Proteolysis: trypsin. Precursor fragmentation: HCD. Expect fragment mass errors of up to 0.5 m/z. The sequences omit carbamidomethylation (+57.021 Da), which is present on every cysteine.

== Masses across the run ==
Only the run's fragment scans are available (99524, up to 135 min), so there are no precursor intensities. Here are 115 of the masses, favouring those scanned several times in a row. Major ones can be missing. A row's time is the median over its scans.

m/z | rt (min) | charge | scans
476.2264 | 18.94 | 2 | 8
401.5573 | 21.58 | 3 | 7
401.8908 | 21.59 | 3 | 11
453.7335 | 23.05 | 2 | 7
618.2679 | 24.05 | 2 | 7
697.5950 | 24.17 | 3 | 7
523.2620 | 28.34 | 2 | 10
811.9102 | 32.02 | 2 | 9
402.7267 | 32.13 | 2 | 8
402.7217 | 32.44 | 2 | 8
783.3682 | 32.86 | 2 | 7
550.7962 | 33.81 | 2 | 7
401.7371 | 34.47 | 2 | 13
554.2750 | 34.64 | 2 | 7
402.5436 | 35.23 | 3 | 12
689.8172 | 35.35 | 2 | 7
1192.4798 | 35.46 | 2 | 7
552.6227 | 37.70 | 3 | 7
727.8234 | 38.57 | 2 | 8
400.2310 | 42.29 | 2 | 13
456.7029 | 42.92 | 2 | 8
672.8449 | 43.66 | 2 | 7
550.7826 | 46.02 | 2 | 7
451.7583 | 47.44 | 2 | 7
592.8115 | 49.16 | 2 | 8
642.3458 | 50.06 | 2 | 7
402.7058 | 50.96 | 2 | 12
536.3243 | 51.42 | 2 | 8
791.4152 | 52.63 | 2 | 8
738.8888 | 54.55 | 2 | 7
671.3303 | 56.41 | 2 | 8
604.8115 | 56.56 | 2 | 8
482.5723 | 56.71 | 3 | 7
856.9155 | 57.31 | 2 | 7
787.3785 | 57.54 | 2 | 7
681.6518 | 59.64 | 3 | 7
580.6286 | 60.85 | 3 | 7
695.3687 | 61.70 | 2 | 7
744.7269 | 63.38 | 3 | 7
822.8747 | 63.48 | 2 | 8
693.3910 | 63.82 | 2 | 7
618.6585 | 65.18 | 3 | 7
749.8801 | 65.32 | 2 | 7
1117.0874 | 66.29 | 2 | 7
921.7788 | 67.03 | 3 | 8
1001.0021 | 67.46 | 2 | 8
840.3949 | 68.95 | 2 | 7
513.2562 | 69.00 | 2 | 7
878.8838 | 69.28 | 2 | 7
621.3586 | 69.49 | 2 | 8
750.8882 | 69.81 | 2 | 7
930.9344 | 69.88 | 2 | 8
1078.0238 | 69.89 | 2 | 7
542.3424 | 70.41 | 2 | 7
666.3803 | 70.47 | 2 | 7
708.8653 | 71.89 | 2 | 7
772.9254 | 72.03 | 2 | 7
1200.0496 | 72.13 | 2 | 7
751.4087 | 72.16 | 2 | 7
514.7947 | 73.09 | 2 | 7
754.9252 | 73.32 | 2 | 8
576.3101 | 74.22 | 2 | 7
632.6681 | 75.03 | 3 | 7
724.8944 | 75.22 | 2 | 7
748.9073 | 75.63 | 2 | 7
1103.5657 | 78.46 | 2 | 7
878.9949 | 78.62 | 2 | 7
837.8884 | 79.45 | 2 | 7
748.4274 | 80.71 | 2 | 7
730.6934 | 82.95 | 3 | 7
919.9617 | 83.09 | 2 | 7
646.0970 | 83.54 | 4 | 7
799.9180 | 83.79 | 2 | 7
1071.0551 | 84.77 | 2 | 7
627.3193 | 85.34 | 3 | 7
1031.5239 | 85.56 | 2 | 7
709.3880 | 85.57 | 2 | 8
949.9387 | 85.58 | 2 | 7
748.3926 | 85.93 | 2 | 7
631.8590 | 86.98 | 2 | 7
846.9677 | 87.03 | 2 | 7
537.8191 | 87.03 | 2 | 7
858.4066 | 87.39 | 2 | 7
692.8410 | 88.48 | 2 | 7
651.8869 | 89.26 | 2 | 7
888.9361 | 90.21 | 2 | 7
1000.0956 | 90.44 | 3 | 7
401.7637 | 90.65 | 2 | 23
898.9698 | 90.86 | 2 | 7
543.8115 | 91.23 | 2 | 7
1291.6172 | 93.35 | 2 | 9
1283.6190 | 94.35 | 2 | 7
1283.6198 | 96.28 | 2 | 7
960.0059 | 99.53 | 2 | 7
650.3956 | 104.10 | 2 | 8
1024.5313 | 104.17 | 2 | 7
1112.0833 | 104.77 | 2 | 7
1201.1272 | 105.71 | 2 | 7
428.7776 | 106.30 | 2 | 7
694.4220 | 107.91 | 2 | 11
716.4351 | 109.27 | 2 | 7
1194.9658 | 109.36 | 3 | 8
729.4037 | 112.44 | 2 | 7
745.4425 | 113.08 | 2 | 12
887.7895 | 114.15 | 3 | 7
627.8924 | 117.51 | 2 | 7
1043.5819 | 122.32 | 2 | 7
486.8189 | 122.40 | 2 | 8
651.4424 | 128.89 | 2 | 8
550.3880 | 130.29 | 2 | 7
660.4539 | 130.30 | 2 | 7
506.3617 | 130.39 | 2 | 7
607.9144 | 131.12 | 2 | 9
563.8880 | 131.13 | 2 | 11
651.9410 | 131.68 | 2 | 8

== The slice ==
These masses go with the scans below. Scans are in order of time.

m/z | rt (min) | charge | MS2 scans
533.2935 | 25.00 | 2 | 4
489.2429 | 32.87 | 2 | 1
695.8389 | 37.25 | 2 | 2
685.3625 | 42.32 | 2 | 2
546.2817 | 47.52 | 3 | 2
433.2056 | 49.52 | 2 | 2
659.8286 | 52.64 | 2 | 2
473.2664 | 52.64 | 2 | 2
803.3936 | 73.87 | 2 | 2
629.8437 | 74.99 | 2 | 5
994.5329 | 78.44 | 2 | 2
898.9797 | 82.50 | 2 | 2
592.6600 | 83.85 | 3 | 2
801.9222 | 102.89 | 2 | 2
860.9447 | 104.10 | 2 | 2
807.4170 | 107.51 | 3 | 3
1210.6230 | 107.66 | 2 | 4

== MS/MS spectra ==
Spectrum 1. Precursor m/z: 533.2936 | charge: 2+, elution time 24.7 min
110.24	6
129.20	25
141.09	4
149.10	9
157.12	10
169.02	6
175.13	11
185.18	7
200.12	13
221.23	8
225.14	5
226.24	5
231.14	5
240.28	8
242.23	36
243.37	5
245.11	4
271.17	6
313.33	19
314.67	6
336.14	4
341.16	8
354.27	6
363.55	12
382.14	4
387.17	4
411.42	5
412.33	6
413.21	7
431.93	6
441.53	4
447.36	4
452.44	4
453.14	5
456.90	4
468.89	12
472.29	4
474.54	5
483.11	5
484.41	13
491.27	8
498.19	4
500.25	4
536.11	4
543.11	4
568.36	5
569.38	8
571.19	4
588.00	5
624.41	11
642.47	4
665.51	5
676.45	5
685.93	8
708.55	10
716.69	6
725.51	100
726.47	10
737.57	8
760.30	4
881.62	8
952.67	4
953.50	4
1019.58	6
Fragment matches: y1+ +R = 175.13; y5+ = 491.27; y6++ +H = 314.67; y7+ +P = 725.51; y7++ = 363.55; y9+ +GV = 881.62; y10+ +A = 952.67; b2+ +LA = 185.18; b3+ +G = 242.23; b4+ +V = 341.16; b7+ +PHT = 676.45; a4+ = 313.33; y1-H2O+ or a2+ = 157.12; imm H = 110.24; y7+ M+1 = 726.47
Top hit: LAGVPHTGGTR
P(correct): 99%
Lower-ranked matches: none

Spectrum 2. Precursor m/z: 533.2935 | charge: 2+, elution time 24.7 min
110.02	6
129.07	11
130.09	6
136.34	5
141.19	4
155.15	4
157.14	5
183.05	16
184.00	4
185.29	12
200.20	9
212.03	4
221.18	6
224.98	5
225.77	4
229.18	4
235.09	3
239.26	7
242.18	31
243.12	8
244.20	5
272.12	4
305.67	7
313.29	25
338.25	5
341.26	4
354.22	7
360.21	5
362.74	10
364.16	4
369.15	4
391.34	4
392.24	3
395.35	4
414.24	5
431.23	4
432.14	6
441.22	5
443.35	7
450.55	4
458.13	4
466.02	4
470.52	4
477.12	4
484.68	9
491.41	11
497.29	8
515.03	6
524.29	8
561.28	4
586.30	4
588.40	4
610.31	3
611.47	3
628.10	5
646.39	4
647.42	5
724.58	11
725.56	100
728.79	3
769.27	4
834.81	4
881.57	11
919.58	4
The same precursor as scan 1 and at about the same time. Shared peaks include that scan's b2+, b3+, b4+, y5+, y7+ and y9+.
Fragment matches: y5+ = 491.41; y7+ +PH = 725.56; y9+ +GV = 881.57; b2+ +LA = 185.29; b3+ +G = 242.18; b4+ +V = 341.26; y6-NH3+ = 611.47; a4+ = 313.29
Top hit: LAGVPHTGGTR
P(correct): 99%
Lower-ranked matches: none

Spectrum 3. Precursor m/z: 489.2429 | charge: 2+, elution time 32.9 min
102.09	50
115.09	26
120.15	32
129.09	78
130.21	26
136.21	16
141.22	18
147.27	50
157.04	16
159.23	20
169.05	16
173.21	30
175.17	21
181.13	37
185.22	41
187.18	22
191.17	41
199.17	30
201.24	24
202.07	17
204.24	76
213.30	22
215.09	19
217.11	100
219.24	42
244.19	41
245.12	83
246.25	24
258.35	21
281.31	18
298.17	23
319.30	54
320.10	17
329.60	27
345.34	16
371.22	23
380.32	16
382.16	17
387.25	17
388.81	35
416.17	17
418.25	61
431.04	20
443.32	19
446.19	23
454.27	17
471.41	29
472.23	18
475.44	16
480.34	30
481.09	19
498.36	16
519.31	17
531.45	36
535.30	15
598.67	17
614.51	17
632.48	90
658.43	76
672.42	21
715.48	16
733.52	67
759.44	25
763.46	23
Fragment matches: y1+ +K = 147.27; y2+ +G = 204.24; y3+ +D = 319.30; y4+ +V = 418.25; y5+ +I = 531.45; y6+ +T = 632.48; y7+ +T = 733.52; b2+ +DE = 245.12; y2-NH3+ = 187.18; y7-H2O+ = 715.48; a2+ = 217.11; parent-H2O++ = 480.34
Top hit: DETTIVDGK
P(correct): 99%
Lower-ranked matches: none

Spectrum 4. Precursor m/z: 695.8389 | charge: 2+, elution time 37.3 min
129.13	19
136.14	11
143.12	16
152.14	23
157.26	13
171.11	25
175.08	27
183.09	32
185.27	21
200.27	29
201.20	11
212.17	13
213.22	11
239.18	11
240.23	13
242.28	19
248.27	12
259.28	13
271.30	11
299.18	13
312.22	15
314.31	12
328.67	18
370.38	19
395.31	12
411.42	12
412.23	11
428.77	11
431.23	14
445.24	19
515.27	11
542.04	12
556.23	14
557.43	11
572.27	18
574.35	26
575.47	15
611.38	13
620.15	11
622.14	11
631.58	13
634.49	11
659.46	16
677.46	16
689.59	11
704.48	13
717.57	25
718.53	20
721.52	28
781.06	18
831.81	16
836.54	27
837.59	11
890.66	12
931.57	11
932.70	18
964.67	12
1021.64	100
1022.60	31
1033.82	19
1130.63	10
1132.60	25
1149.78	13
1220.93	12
Fragment matches: y1+ +R = 175.08; y4+ +QAA = 445.24; y5+ +E = 574.35; y6+ +F = 721.52; y7+ +D = 836.54; y8+ +Q = 964.67; y9+ +G = 1021.64; y10+ +Q = 1149.78; b2+ +VA = 171.11; b3+ +A = 242.28; b4+ +Q = 370.38; y1-H2O+ = 157.26; y6-NH3+ = 704.48; y10-NH3+ = 1132.60; a2+ = 143.12; y7+ M+1 = 837.59; y9+ M+1 = 1022.60
Top hit: VAAQGQDFEQAAR
P(correct): 99%
Lower-ranked matches: none

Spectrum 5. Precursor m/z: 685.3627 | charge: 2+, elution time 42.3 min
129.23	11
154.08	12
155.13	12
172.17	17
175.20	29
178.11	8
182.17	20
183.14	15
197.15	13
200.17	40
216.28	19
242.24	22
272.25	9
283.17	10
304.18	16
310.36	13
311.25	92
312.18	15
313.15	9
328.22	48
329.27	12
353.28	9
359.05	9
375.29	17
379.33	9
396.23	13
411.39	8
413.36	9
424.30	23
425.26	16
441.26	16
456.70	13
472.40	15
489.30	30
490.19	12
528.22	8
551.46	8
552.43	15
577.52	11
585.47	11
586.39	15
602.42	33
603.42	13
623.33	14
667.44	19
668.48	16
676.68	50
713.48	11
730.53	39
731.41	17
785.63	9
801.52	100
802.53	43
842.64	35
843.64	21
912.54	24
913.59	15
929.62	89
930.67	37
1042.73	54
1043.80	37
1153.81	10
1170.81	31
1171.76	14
Fragment matches: y1+ +R = 175.20; y2+ +E = 304.18; y3+ +A = 375.29; y4+ +N = 489.30; y5+ +L = 602.42; y6+ +Q = 730.53; y7+ +A = 801.52; y8+ +Q = 929.62; y9+ +L = 1042.73; y10+ +Q = 1170.81; b2+ +QA = 200.17; b3+ +Q = 328.22; b4+ +L = 441.26; y6-NH3+ = 713.48; y8-NH3+ = 912.54; b2-H2O+ = 182.17; b3-NH3+ = 311.25; b4-NH3+ = 424.30; b5-H2O+ = 551.46; b5-NH3+ = 552.43; b6-NH3+ = 623.33; a2+ = 172.17; a4+ = 413.36; parent-H2O++ = 676.68; y4+ M+1 = 490.19; y5+ M+1 = 603.42; y6+ M+1 = 731.41; y7+ M+1 = 802.53; y8-NH3+ M+1 = 913.59; y8+ M+1 = 930.67; y9+ M+1 = 1043.80; y10+ M+1 = 1171.76
Top hit: QAQLQAQLNAER
P(correct): 99%
Lower-ranked matches: none

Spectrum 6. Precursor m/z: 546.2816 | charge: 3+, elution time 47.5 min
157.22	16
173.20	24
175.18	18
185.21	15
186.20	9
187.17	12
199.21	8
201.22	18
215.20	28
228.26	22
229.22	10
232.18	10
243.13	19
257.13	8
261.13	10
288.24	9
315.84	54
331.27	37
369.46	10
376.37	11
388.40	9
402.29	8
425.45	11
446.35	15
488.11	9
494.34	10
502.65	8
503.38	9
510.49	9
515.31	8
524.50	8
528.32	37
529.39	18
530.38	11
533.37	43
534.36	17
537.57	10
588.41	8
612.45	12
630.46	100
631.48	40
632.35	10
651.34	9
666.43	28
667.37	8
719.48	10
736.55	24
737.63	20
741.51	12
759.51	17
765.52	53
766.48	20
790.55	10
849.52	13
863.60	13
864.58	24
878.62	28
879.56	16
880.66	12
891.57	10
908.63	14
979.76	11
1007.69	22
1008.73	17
Fragment matches: y1+ +R = 175.18; y2+ +G = 232.18; y3+ +V = 331.27; y4+ +D = 446.35; y5+ +S = 533.37; y6+ +P = 630.46; y6++ = 315.84; y7+ +E = 759.51; b2+ +VT = 201.22; b5+ +GVH = 494.34; b7+ +GD = 666.43; b8+ +V = 765.52; b9+ +L = 878.62; b10+ +E = 1007.69; y1-H2O+ = 157.22; y2-NH3+ = 215.20; y6-H2O+ = 612.45; y7-H2O+ = 741.51; a2+ = 173.20; y5+ M+1 = 534.36; y6+ M+1 = 631.48; b7+ M+1 = 667.37; b8+ M+1 = 766.48; b9+ M+1 = 879.56; b10+ M+1 = 1008.73
Top hit: VTGVHGDVLEPSDVGR
P(correct): 99%
Lower-ranked matches: none

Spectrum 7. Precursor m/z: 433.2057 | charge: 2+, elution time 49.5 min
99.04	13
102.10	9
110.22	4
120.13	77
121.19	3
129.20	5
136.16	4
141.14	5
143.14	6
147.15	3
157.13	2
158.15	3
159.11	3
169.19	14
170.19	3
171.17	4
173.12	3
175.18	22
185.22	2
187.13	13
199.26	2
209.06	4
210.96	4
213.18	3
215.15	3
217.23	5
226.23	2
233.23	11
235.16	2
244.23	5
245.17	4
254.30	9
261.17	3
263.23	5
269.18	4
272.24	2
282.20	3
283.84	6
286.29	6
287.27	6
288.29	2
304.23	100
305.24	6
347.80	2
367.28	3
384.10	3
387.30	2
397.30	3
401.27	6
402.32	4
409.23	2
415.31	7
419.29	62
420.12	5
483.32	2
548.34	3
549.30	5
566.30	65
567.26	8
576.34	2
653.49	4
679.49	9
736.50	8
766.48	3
Fragment matches: y1+ +R = 175.18; y2+ +E = 304.23; y3+ +D = 419.29; y4+ +F = 566.30; y5+ +L = 679.49; y6+ +G = 736.50; b2+ +EG = 187.13; y1-H2O+ = 157.13; y1-NH3+ = 158.15; y3-H2O+ = 401.27; y4-H2O+ = 548.34; y4-NH3+ = 549.30; b2-H2O+ = 169.19; b3-H2O+ = 282.20; a1+ = 102.10; a2+ = 159.11; a3+ = 272.24; imm F = 120.13; y3+ M+1 = 420.12; y4+ M+1 = 567.26
Top hit: EGLFDER
P(correct): 99%
Lower-ranked matches: none

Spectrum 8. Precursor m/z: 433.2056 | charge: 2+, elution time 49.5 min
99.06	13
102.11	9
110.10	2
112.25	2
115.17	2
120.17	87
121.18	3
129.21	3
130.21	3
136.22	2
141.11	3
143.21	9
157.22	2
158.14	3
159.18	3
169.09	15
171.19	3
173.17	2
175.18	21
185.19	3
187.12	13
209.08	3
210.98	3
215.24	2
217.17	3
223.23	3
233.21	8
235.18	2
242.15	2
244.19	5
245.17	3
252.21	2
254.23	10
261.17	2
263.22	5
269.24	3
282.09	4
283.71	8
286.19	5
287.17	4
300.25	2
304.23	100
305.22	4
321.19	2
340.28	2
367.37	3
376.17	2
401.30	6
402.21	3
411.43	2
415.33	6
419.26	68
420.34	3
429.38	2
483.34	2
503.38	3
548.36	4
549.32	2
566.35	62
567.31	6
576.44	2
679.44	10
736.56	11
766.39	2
Same precursor as scan 7 and at about the same time. The peaks in common include that scan's b2+, y1+, y2+, y3+, y4+, y5+ and y6+.
Fragment matches: y1+ +R = 175.18; y2+ +E = 304.23; y3+ +D = 419.26; y4+ +F = 566.35; y5+ +L = 679.44; y6+ +G = 736.56; b2+ +EG = 187.12; b3+ +L = 300.25; y1-H2O+ = 157.22; y1-NH3+ = 158.14; y2-H2O+ = 286.19; y3-H2O+ = 401.30; y4-H2O+ = 548.36; b2-H2O+ = 169.09; a1+ = 102.11; a2+ = 159.18; imm F = 120.17; y3+ M+1 = 420.34; y4+ M+1 = 567.31
Top hit: EGLFDER
P(correct): 99%
Lower-ranked matches: none

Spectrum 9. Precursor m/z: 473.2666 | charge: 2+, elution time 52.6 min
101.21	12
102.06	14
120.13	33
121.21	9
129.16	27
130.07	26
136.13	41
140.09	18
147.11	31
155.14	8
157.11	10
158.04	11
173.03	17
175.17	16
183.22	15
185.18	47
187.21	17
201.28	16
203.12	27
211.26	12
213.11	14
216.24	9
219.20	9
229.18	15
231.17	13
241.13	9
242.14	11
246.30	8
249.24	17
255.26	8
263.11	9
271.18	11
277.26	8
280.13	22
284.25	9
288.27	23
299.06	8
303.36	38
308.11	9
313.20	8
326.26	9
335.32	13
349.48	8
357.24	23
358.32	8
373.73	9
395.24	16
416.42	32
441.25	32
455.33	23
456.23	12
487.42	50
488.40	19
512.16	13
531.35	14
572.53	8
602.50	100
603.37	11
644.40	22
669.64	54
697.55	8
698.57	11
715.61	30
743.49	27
Fragment matches: y1+ +K = 147.11; y2+ +V = 246.30; y3+ +G = 303.36; y4+ +L = 416.42; y5+ +A = 487.42; y6+ +D = 602.50; y7+ +L = 715.61; b2+ +ET = 231.17; y7-H2O+ = 697.55; y7-NH3+ = 698.57; b2-H2O+ = 213.11; b3-H2O+ = 326.26; b4-H2O+ = 441.25; y5+ M+1 = 488.40; y6+ M+1 = 603.37
Top hit: ETLDALGVK
P(correct): 99%
Lower-ranked matches: none

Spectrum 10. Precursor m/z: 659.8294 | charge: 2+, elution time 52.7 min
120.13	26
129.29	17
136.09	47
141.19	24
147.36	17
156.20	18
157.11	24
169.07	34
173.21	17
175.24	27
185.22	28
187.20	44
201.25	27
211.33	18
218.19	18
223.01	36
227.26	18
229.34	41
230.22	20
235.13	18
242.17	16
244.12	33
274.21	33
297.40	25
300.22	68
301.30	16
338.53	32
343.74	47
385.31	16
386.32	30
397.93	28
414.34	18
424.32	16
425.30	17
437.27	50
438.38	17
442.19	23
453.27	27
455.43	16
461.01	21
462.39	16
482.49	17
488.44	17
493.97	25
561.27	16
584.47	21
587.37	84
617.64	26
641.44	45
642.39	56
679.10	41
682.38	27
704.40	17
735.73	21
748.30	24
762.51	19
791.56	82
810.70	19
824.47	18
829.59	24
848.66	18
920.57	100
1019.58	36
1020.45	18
Fragment matches: y1+ +R = 175.24; y2+ +V = 274.21; y4+ +VD = 488.44; y6+ +SE = 704.40; y7+ +S = 791.56; y8+ +E = 920.57; y8++ = 461.01; y9+ +V = 1019.58; b2+ +EG = 187.20; b3+ +L = 300.22; b2-H2O+ = 169.07; y9+ M+1 = 1020.45
Top hit: EGLVESSEVDVR
P(correct): 99%
Lower-ranked matches: none

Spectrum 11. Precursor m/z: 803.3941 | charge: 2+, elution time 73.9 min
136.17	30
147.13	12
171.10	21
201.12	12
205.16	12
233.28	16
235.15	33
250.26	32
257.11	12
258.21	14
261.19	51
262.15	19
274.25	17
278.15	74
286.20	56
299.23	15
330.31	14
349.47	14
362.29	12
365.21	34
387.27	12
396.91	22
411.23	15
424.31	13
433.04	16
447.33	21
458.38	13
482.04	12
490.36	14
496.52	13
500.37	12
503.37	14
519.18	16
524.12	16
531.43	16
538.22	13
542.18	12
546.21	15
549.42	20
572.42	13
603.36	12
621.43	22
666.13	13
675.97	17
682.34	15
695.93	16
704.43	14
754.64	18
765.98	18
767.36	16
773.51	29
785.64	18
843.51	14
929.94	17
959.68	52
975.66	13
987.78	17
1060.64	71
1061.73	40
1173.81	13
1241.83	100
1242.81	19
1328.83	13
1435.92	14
Fragment matches: y1+ +K = 147.13; y7+ = 773.51; y7++ = 387.27; y9+ +GE = 959.68; y10+ +T = 1060.64; y11+ +I = 1173.81; y13+ +DF = 1435.92; b2+ +VA = 171.10; b3+ +D = 286.20; b7+ = 704.43; a3+ = 258.21; imm Y = 136.17; y10+ M+1 = 1061.73
Top hit: VADFITGESYAYAAK
P(correct): 99%
Lower-ranked matches: none

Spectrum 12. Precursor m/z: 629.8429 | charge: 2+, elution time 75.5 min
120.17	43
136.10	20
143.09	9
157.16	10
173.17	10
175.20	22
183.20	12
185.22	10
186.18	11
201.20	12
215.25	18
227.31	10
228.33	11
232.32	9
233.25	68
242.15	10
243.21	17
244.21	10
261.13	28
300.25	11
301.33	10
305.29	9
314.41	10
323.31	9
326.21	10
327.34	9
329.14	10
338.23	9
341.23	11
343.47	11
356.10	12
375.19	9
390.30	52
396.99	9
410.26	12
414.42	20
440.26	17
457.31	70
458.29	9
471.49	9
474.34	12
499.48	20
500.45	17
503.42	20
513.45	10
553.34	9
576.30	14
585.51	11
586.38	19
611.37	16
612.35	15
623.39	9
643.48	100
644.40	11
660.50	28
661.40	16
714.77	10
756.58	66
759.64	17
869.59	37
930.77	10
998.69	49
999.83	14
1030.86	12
Fragment matches: y1+ +R = 175.20; y4+ +PGQ = 457.31; y5+ +E = 586.38; y6+ +G = 643.48; y7+ +L = 756.58; y8+ +L = 869.59; y9+ +E = 998.69; b2+ +FI = 261.13; b3+ +E = 390.30; b4+ +L = 503.42; y1-H2O+ = 157.16; b2-H2O+ = 243.21; a2+ = 233.25; y4+ M+1 = 458.29; y6+ M+1 = 644.40; y9+ M+1 = 999.83
Top hit: FIELLGEPGQR
P(correct): 99%
Lower-ranked matches: none

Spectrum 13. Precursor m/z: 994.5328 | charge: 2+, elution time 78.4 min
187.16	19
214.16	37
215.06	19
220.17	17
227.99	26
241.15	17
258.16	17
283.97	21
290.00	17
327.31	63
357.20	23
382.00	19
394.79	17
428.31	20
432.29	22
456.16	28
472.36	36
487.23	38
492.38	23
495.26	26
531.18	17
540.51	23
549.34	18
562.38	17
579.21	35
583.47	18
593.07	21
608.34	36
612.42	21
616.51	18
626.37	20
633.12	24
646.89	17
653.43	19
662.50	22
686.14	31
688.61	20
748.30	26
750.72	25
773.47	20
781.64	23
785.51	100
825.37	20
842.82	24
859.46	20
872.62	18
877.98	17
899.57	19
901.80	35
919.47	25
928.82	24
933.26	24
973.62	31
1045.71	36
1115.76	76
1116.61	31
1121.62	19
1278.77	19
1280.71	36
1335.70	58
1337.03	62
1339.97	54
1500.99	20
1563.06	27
Fragment matches: y7+ = 688.61; y8+ +P = 785.51; y9+ +S = 872.62; y10+ +T = 973.62; y10++ = 487.23; y12+ +AA = 1115.76; y13+ +Y = 1278.77; y14+ +G = 1335.70; b2+ +VN = 214.16; b3+ +I = 327.31; b5+ +VN = 540.51; b6+ +I = 653.43
Top hit: VNIVNIGYAATSPGQVTGAR
P(correct): 99%
Lower-ranked matches: none

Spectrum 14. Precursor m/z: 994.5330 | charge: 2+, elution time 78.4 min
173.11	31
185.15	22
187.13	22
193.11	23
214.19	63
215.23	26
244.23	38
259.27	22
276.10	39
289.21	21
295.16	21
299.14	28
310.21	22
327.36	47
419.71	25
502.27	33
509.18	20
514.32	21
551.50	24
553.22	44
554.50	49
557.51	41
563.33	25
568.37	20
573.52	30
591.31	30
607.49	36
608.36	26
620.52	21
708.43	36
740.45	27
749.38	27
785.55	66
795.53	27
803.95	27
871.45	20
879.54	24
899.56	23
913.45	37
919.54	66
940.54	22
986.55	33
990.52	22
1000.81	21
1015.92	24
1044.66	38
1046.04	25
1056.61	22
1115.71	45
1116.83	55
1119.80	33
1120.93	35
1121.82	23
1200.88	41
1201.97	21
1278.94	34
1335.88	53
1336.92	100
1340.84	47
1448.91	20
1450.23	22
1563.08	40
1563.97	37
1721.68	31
The same precursor as scan 13 and at about the same time. The peaks in common include scan 13's b2+, b3+, y8+, y12+, y13+ and y14+.
Fragment matches: y8+ = 785.55; y11+ +ATS = 1044.66; y12+ +A = 1115.71; y13+ +Y = 1278.94; y14+ +G = 1335.88; y15+ +I = 1448.91; y16+ +N = 1563.08; b2+ +VN = 214.19; b3+ +I = 327.36; b10+ = 1015.92; b11+ +T = 1116.83; b3-NH3+ = 310.21; y16+ M+1 = 1563.97
Top hit: VNIVNIGYAATSPGQVTGAR
P(correct): 99%
Lower-ranked matches: none

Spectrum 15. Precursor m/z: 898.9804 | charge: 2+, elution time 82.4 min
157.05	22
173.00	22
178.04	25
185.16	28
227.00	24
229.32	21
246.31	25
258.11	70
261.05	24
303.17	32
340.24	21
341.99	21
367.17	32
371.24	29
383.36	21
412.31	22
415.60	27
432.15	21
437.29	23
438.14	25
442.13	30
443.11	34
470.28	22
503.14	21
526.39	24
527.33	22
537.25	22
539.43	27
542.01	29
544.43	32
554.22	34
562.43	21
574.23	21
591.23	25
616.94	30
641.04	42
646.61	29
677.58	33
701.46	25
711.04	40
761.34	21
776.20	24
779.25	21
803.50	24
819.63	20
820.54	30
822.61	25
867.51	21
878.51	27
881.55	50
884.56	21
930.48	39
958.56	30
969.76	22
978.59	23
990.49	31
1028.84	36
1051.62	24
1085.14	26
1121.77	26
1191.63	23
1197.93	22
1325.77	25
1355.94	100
Fragment matches: y2+ +AR = 246.31; y5+ +QLS = 574.23; y14+ = 1355.94; b3+ +AAD = 258.11; b4+ +L = 371.24; b5+ +A = 442.13; b6+ +P = 539.43; y1-H2O+ = 157.05; y7-NH3+ = 701.46; b11-H2O+ = 990.49
Top hit: AADLAPLAEGVASGQLSAR
P(correct): 90%
Lower-ranked matches: none

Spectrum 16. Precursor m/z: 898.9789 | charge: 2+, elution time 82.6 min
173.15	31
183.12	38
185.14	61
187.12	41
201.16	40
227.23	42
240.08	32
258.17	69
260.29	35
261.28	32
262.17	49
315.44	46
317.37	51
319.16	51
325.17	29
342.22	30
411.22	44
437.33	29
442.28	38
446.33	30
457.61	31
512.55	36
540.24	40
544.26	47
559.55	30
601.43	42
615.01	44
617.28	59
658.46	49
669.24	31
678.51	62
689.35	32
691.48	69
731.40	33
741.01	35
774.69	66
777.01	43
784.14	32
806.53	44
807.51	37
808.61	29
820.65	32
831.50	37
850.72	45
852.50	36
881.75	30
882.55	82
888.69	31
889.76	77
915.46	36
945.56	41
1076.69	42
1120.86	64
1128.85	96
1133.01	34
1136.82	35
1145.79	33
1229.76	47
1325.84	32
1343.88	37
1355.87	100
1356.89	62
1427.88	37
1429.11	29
The same precursor as scan 15 and at about the same time. The peaks in common include that scan's b3+, b5+ and y14+.
Fragment matches: y4+ = 446.33; y9+ = 888.69; y10+ +G = 945.56; y12+ +AE = 1145.79; y14+ +PL = 1355.87; y14++ = 678.51; b3+ +AAD = 258.17; b5+ +LA = 442.28; b9+ = 852.50; b3-H2O+ = 240.08; parent-H2O++ = 889.76; y14+ M+1 = 1356.89
Top hit: AADLAPLAEGVASGQLSAR
P(correct): 90%
Lower-ranked matches: none

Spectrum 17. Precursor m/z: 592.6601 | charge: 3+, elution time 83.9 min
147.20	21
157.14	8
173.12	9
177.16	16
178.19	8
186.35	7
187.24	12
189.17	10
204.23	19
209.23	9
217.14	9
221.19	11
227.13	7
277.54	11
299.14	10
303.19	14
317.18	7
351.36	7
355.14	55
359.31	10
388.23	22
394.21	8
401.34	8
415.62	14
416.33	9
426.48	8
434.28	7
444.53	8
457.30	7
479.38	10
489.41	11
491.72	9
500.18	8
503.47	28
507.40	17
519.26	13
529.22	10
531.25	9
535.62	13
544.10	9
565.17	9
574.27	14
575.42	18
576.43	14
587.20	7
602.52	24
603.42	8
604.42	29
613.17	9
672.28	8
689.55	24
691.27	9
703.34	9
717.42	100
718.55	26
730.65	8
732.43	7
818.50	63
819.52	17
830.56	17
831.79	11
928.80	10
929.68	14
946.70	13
Fragment matches: y1+ +K = 147.20; y2+ +G = 204.23; y3+ +L = 317.18; y4+ +A = 388.23; y5+ +D = 503.47; y6+ +V = 602.52; y8+ +SE = 818.50; y9+ +Q = 946.70; b7+ = 604.42; b8+ +L = 717.42; b8++ = 359.31; b9+ +L = 830.56; b15++ = 730.65; y2-NH3+ = 187.24; b4-H2O+ = 401.34; y6+ M+1 = 603.42; b8+ M+1 = 718.55; y8+ M+1 = 819.52
Top hit: LPHAAGGLLQSEVDALGK
P(correct): 99%
Lower-ranked matches: none

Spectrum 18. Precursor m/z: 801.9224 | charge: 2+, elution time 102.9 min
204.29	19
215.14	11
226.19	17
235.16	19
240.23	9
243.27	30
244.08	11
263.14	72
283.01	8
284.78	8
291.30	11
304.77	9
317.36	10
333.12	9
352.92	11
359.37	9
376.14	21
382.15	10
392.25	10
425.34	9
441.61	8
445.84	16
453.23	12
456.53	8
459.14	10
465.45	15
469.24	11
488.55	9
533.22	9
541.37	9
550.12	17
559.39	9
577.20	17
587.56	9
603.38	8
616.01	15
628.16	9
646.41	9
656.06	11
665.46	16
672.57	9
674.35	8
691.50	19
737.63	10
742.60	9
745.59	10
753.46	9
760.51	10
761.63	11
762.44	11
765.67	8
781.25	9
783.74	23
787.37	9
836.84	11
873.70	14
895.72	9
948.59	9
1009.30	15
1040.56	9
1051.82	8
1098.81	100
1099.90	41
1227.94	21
Fragment matches: y2+ +GK = 204.29; y3+ +L = 317.36; y5+ +EL = 559.39; y6+ +S = 646.41; y7+ +V = 745.59; y8+ +Q = 873.70; y10+ +PQ = 1098.81; y10++ = 550.12; y11+ +E = 1227.94; b2+ +DF = 263.14; b3+ +I = 376.14; a2+ = 235.16; y10+ M+1 = 1099.90
Top hit: DFIEPQQVSELLGK
P(correct): 99%
Lower-ranked matches: none

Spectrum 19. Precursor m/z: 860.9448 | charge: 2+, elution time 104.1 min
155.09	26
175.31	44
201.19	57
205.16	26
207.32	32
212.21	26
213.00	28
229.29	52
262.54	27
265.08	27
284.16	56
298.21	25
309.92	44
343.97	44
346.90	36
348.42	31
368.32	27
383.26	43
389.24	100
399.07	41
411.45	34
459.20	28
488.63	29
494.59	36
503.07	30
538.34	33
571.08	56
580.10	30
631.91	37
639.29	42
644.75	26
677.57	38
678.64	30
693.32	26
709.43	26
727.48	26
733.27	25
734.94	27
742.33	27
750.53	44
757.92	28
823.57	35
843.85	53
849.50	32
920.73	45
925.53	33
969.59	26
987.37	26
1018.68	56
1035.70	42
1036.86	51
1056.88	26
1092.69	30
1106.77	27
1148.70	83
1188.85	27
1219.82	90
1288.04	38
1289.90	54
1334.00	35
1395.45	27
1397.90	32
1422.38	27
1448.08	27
Fragment matches: y7+ = 823.57; y8+ +P = 920.73; y9+ +D = 1035.70; y10+ +L = 1148.70; y11+ +A = 1219.82; b2+ +DI = 229.29; b3+ +C = 389.24; b9+ = 969.59; a2+ = 201.19
Top hit: DICIALDPAVTELYK
P(correct): 99%
Lower-ranked matches: none

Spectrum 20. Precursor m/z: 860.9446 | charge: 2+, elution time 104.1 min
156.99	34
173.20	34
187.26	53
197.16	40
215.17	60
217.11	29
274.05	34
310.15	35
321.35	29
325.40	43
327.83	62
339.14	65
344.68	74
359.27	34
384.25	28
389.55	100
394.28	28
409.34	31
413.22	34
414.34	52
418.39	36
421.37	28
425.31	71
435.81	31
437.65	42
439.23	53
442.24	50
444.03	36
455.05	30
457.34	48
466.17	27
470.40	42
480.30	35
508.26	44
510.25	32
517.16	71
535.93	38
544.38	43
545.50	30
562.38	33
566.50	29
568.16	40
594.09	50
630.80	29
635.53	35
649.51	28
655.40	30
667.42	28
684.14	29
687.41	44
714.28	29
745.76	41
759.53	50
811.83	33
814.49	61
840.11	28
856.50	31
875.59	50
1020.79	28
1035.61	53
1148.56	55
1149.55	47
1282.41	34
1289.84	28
Fragment matches: y2+ +YK = 310.15; y9+ = 1035.61; y10+ +L = 1148.56; y10+ M+1 = 1149.55
Top hit: DICIALDPAVTELYK
P(correct): 90%
Lower-ranked matches: none

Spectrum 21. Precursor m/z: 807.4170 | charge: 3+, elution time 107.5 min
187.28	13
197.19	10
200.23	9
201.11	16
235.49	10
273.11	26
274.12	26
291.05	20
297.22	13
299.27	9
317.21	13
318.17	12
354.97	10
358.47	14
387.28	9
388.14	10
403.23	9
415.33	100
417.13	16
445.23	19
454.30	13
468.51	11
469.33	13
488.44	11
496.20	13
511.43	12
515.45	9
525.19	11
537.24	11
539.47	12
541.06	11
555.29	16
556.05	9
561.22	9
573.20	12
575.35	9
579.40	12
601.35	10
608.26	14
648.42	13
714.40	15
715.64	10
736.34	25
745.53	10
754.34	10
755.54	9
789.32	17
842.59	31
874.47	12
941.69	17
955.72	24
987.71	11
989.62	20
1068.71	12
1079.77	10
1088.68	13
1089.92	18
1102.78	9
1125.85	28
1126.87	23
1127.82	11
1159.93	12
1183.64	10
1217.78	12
Fragment matches: y4+ = 468.51; y5+ +S = 555.29; y8+ +SSL = 842.59; y9+ +I = 955.72; y10+ +L = 1068.71; y11+ +G = 1125.85; b6+ = 714.40; b12++ = 648.42; y2-H2O+ = 200.23; y11+ M+1 = 1126.87
Top hit: ICPIETPEGANIGLISSLSSYAK
P(correct): 90%
Lower-ranked matches: none

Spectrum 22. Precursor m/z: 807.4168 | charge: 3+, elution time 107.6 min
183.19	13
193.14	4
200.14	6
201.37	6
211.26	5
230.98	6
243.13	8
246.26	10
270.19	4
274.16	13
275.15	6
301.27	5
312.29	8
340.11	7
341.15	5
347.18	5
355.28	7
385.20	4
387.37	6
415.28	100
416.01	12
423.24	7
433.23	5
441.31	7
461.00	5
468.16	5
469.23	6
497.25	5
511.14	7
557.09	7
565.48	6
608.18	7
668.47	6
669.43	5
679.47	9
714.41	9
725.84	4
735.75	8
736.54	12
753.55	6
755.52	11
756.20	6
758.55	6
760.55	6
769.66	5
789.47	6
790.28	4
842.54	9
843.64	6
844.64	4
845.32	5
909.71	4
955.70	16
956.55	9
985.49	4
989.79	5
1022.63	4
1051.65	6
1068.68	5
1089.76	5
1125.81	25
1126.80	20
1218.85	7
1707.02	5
Same precursor as scan 21 and at about the same time. The peaks in common include that scan's b6+, y4+, y8+, y9+ and y11+.
Fragment matches: y4+ = 468.16; y7+ +SLS = 755.52; y8+ +S = 842.54; y9+ +I = 955.70; y11+ +GL = 1125.81; y17+ = 1707.02; b2+ +IC = 274.16; b6+ = 714.41; a2+ = 246.26; y8+ M+1 = 843.64; y9+ M+1 = 956.55; y11+ M+1 = 1126.80
Top hit: ICPIETPEGANIGLISSLSSYAK
P(correct): 90%
Lower-ranked matches: none

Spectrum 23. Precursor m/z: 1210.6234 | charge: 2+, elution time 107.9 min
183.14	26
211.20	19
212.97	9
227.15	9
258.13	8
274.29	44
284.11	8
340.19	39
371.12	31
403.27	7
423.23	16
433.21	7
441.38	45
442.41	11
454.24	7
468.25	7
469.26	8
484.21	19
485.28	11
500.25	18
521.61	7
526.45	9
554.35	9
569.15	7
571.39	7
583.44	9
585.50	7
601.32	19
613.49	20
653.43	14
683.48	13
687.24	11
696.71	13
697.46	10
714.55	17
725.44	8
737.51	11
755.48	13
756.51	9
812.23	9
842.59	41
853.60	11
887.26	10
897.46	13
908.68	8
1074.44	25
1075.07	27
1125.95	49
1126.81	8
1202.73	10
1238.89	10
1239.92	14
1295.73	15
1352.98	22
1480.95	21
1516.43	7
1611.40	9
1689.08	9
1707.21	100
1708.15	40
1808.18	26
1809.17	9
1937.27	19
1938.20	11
Same neutral mass as scan 21, in a different charge state and at about the same time. Shared peaks include that scan's b6+, y4+, y8+ and y11+.
Fragment matches: y4+ = 468.25; y7+ +SLS = 755.48; y8+ +S = 842.59; y11+ +GLI = 1125.95; y12+ +I = 1238.89; y15+ +GAN = 1480.95; y17+ +PE = 1707.21; y18+ +T = 1808.18; y19+ +E = 1937.27; y21++ +PI = 1074.44; b2+ +IC = 274.29; b3+ +P = 371.12; b4+ +I = 484.21; b5+ +E = 613.49; b6+ +T = 714.55; b12+ = 1295.73; y7-H2O+ = 737.51; y17-H2O+ = 1689.08; b6-H2O+ = 696.71; a5+ = 585.50; y13+ or b13+ = 1352.98; y11+ M+1 = 1126.81; y17+ M+1 = 1708.15; y18+ M+1 = 1809.17; y19+ M+1 = 1938.20
Top hit: ICPIETPEGANIGLISSLSSYAK
P(correct): 99%
Lower-ranked matches: none

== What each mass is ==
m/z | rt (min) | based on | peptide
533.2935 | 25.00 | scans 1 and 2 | LAGVPHTGGTR
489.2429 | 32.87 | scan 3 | DETTIVDGK
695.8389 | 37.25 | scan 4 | VAAQGQDFEQAAR
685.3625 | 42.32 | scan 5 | QAQLQAQLNAER
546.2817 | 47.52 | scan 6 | VTGVHGDVLEPSDVGR
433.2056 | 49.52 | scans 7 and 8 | EGLFDER
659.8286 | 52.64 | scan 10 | EGLVESSEVDVR
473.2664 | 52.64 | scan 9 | ETLDALGVK
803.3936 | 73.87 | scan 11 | VADFITGESYAYAAK
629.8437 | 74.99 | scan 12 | FIELLGEPGQR
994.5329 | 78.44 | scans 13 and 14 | VNIVNIGYAATSPGQVTGAR
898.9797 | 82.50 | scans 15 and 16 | AADLAPLAEGVASGQLSAR
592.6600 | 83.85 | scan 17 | LPHAAGGLLQSEVDALGK
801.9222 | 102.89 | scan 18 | DFIEPQQVSELLGK
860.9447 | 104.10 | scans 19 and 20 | DICIALDPAVTELYK
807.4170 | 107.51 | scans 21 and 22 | ICPIETPEGANIGLISSLSSYAK
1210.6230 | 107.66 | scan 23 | ICPIETPEGANIGLISSLSSYAK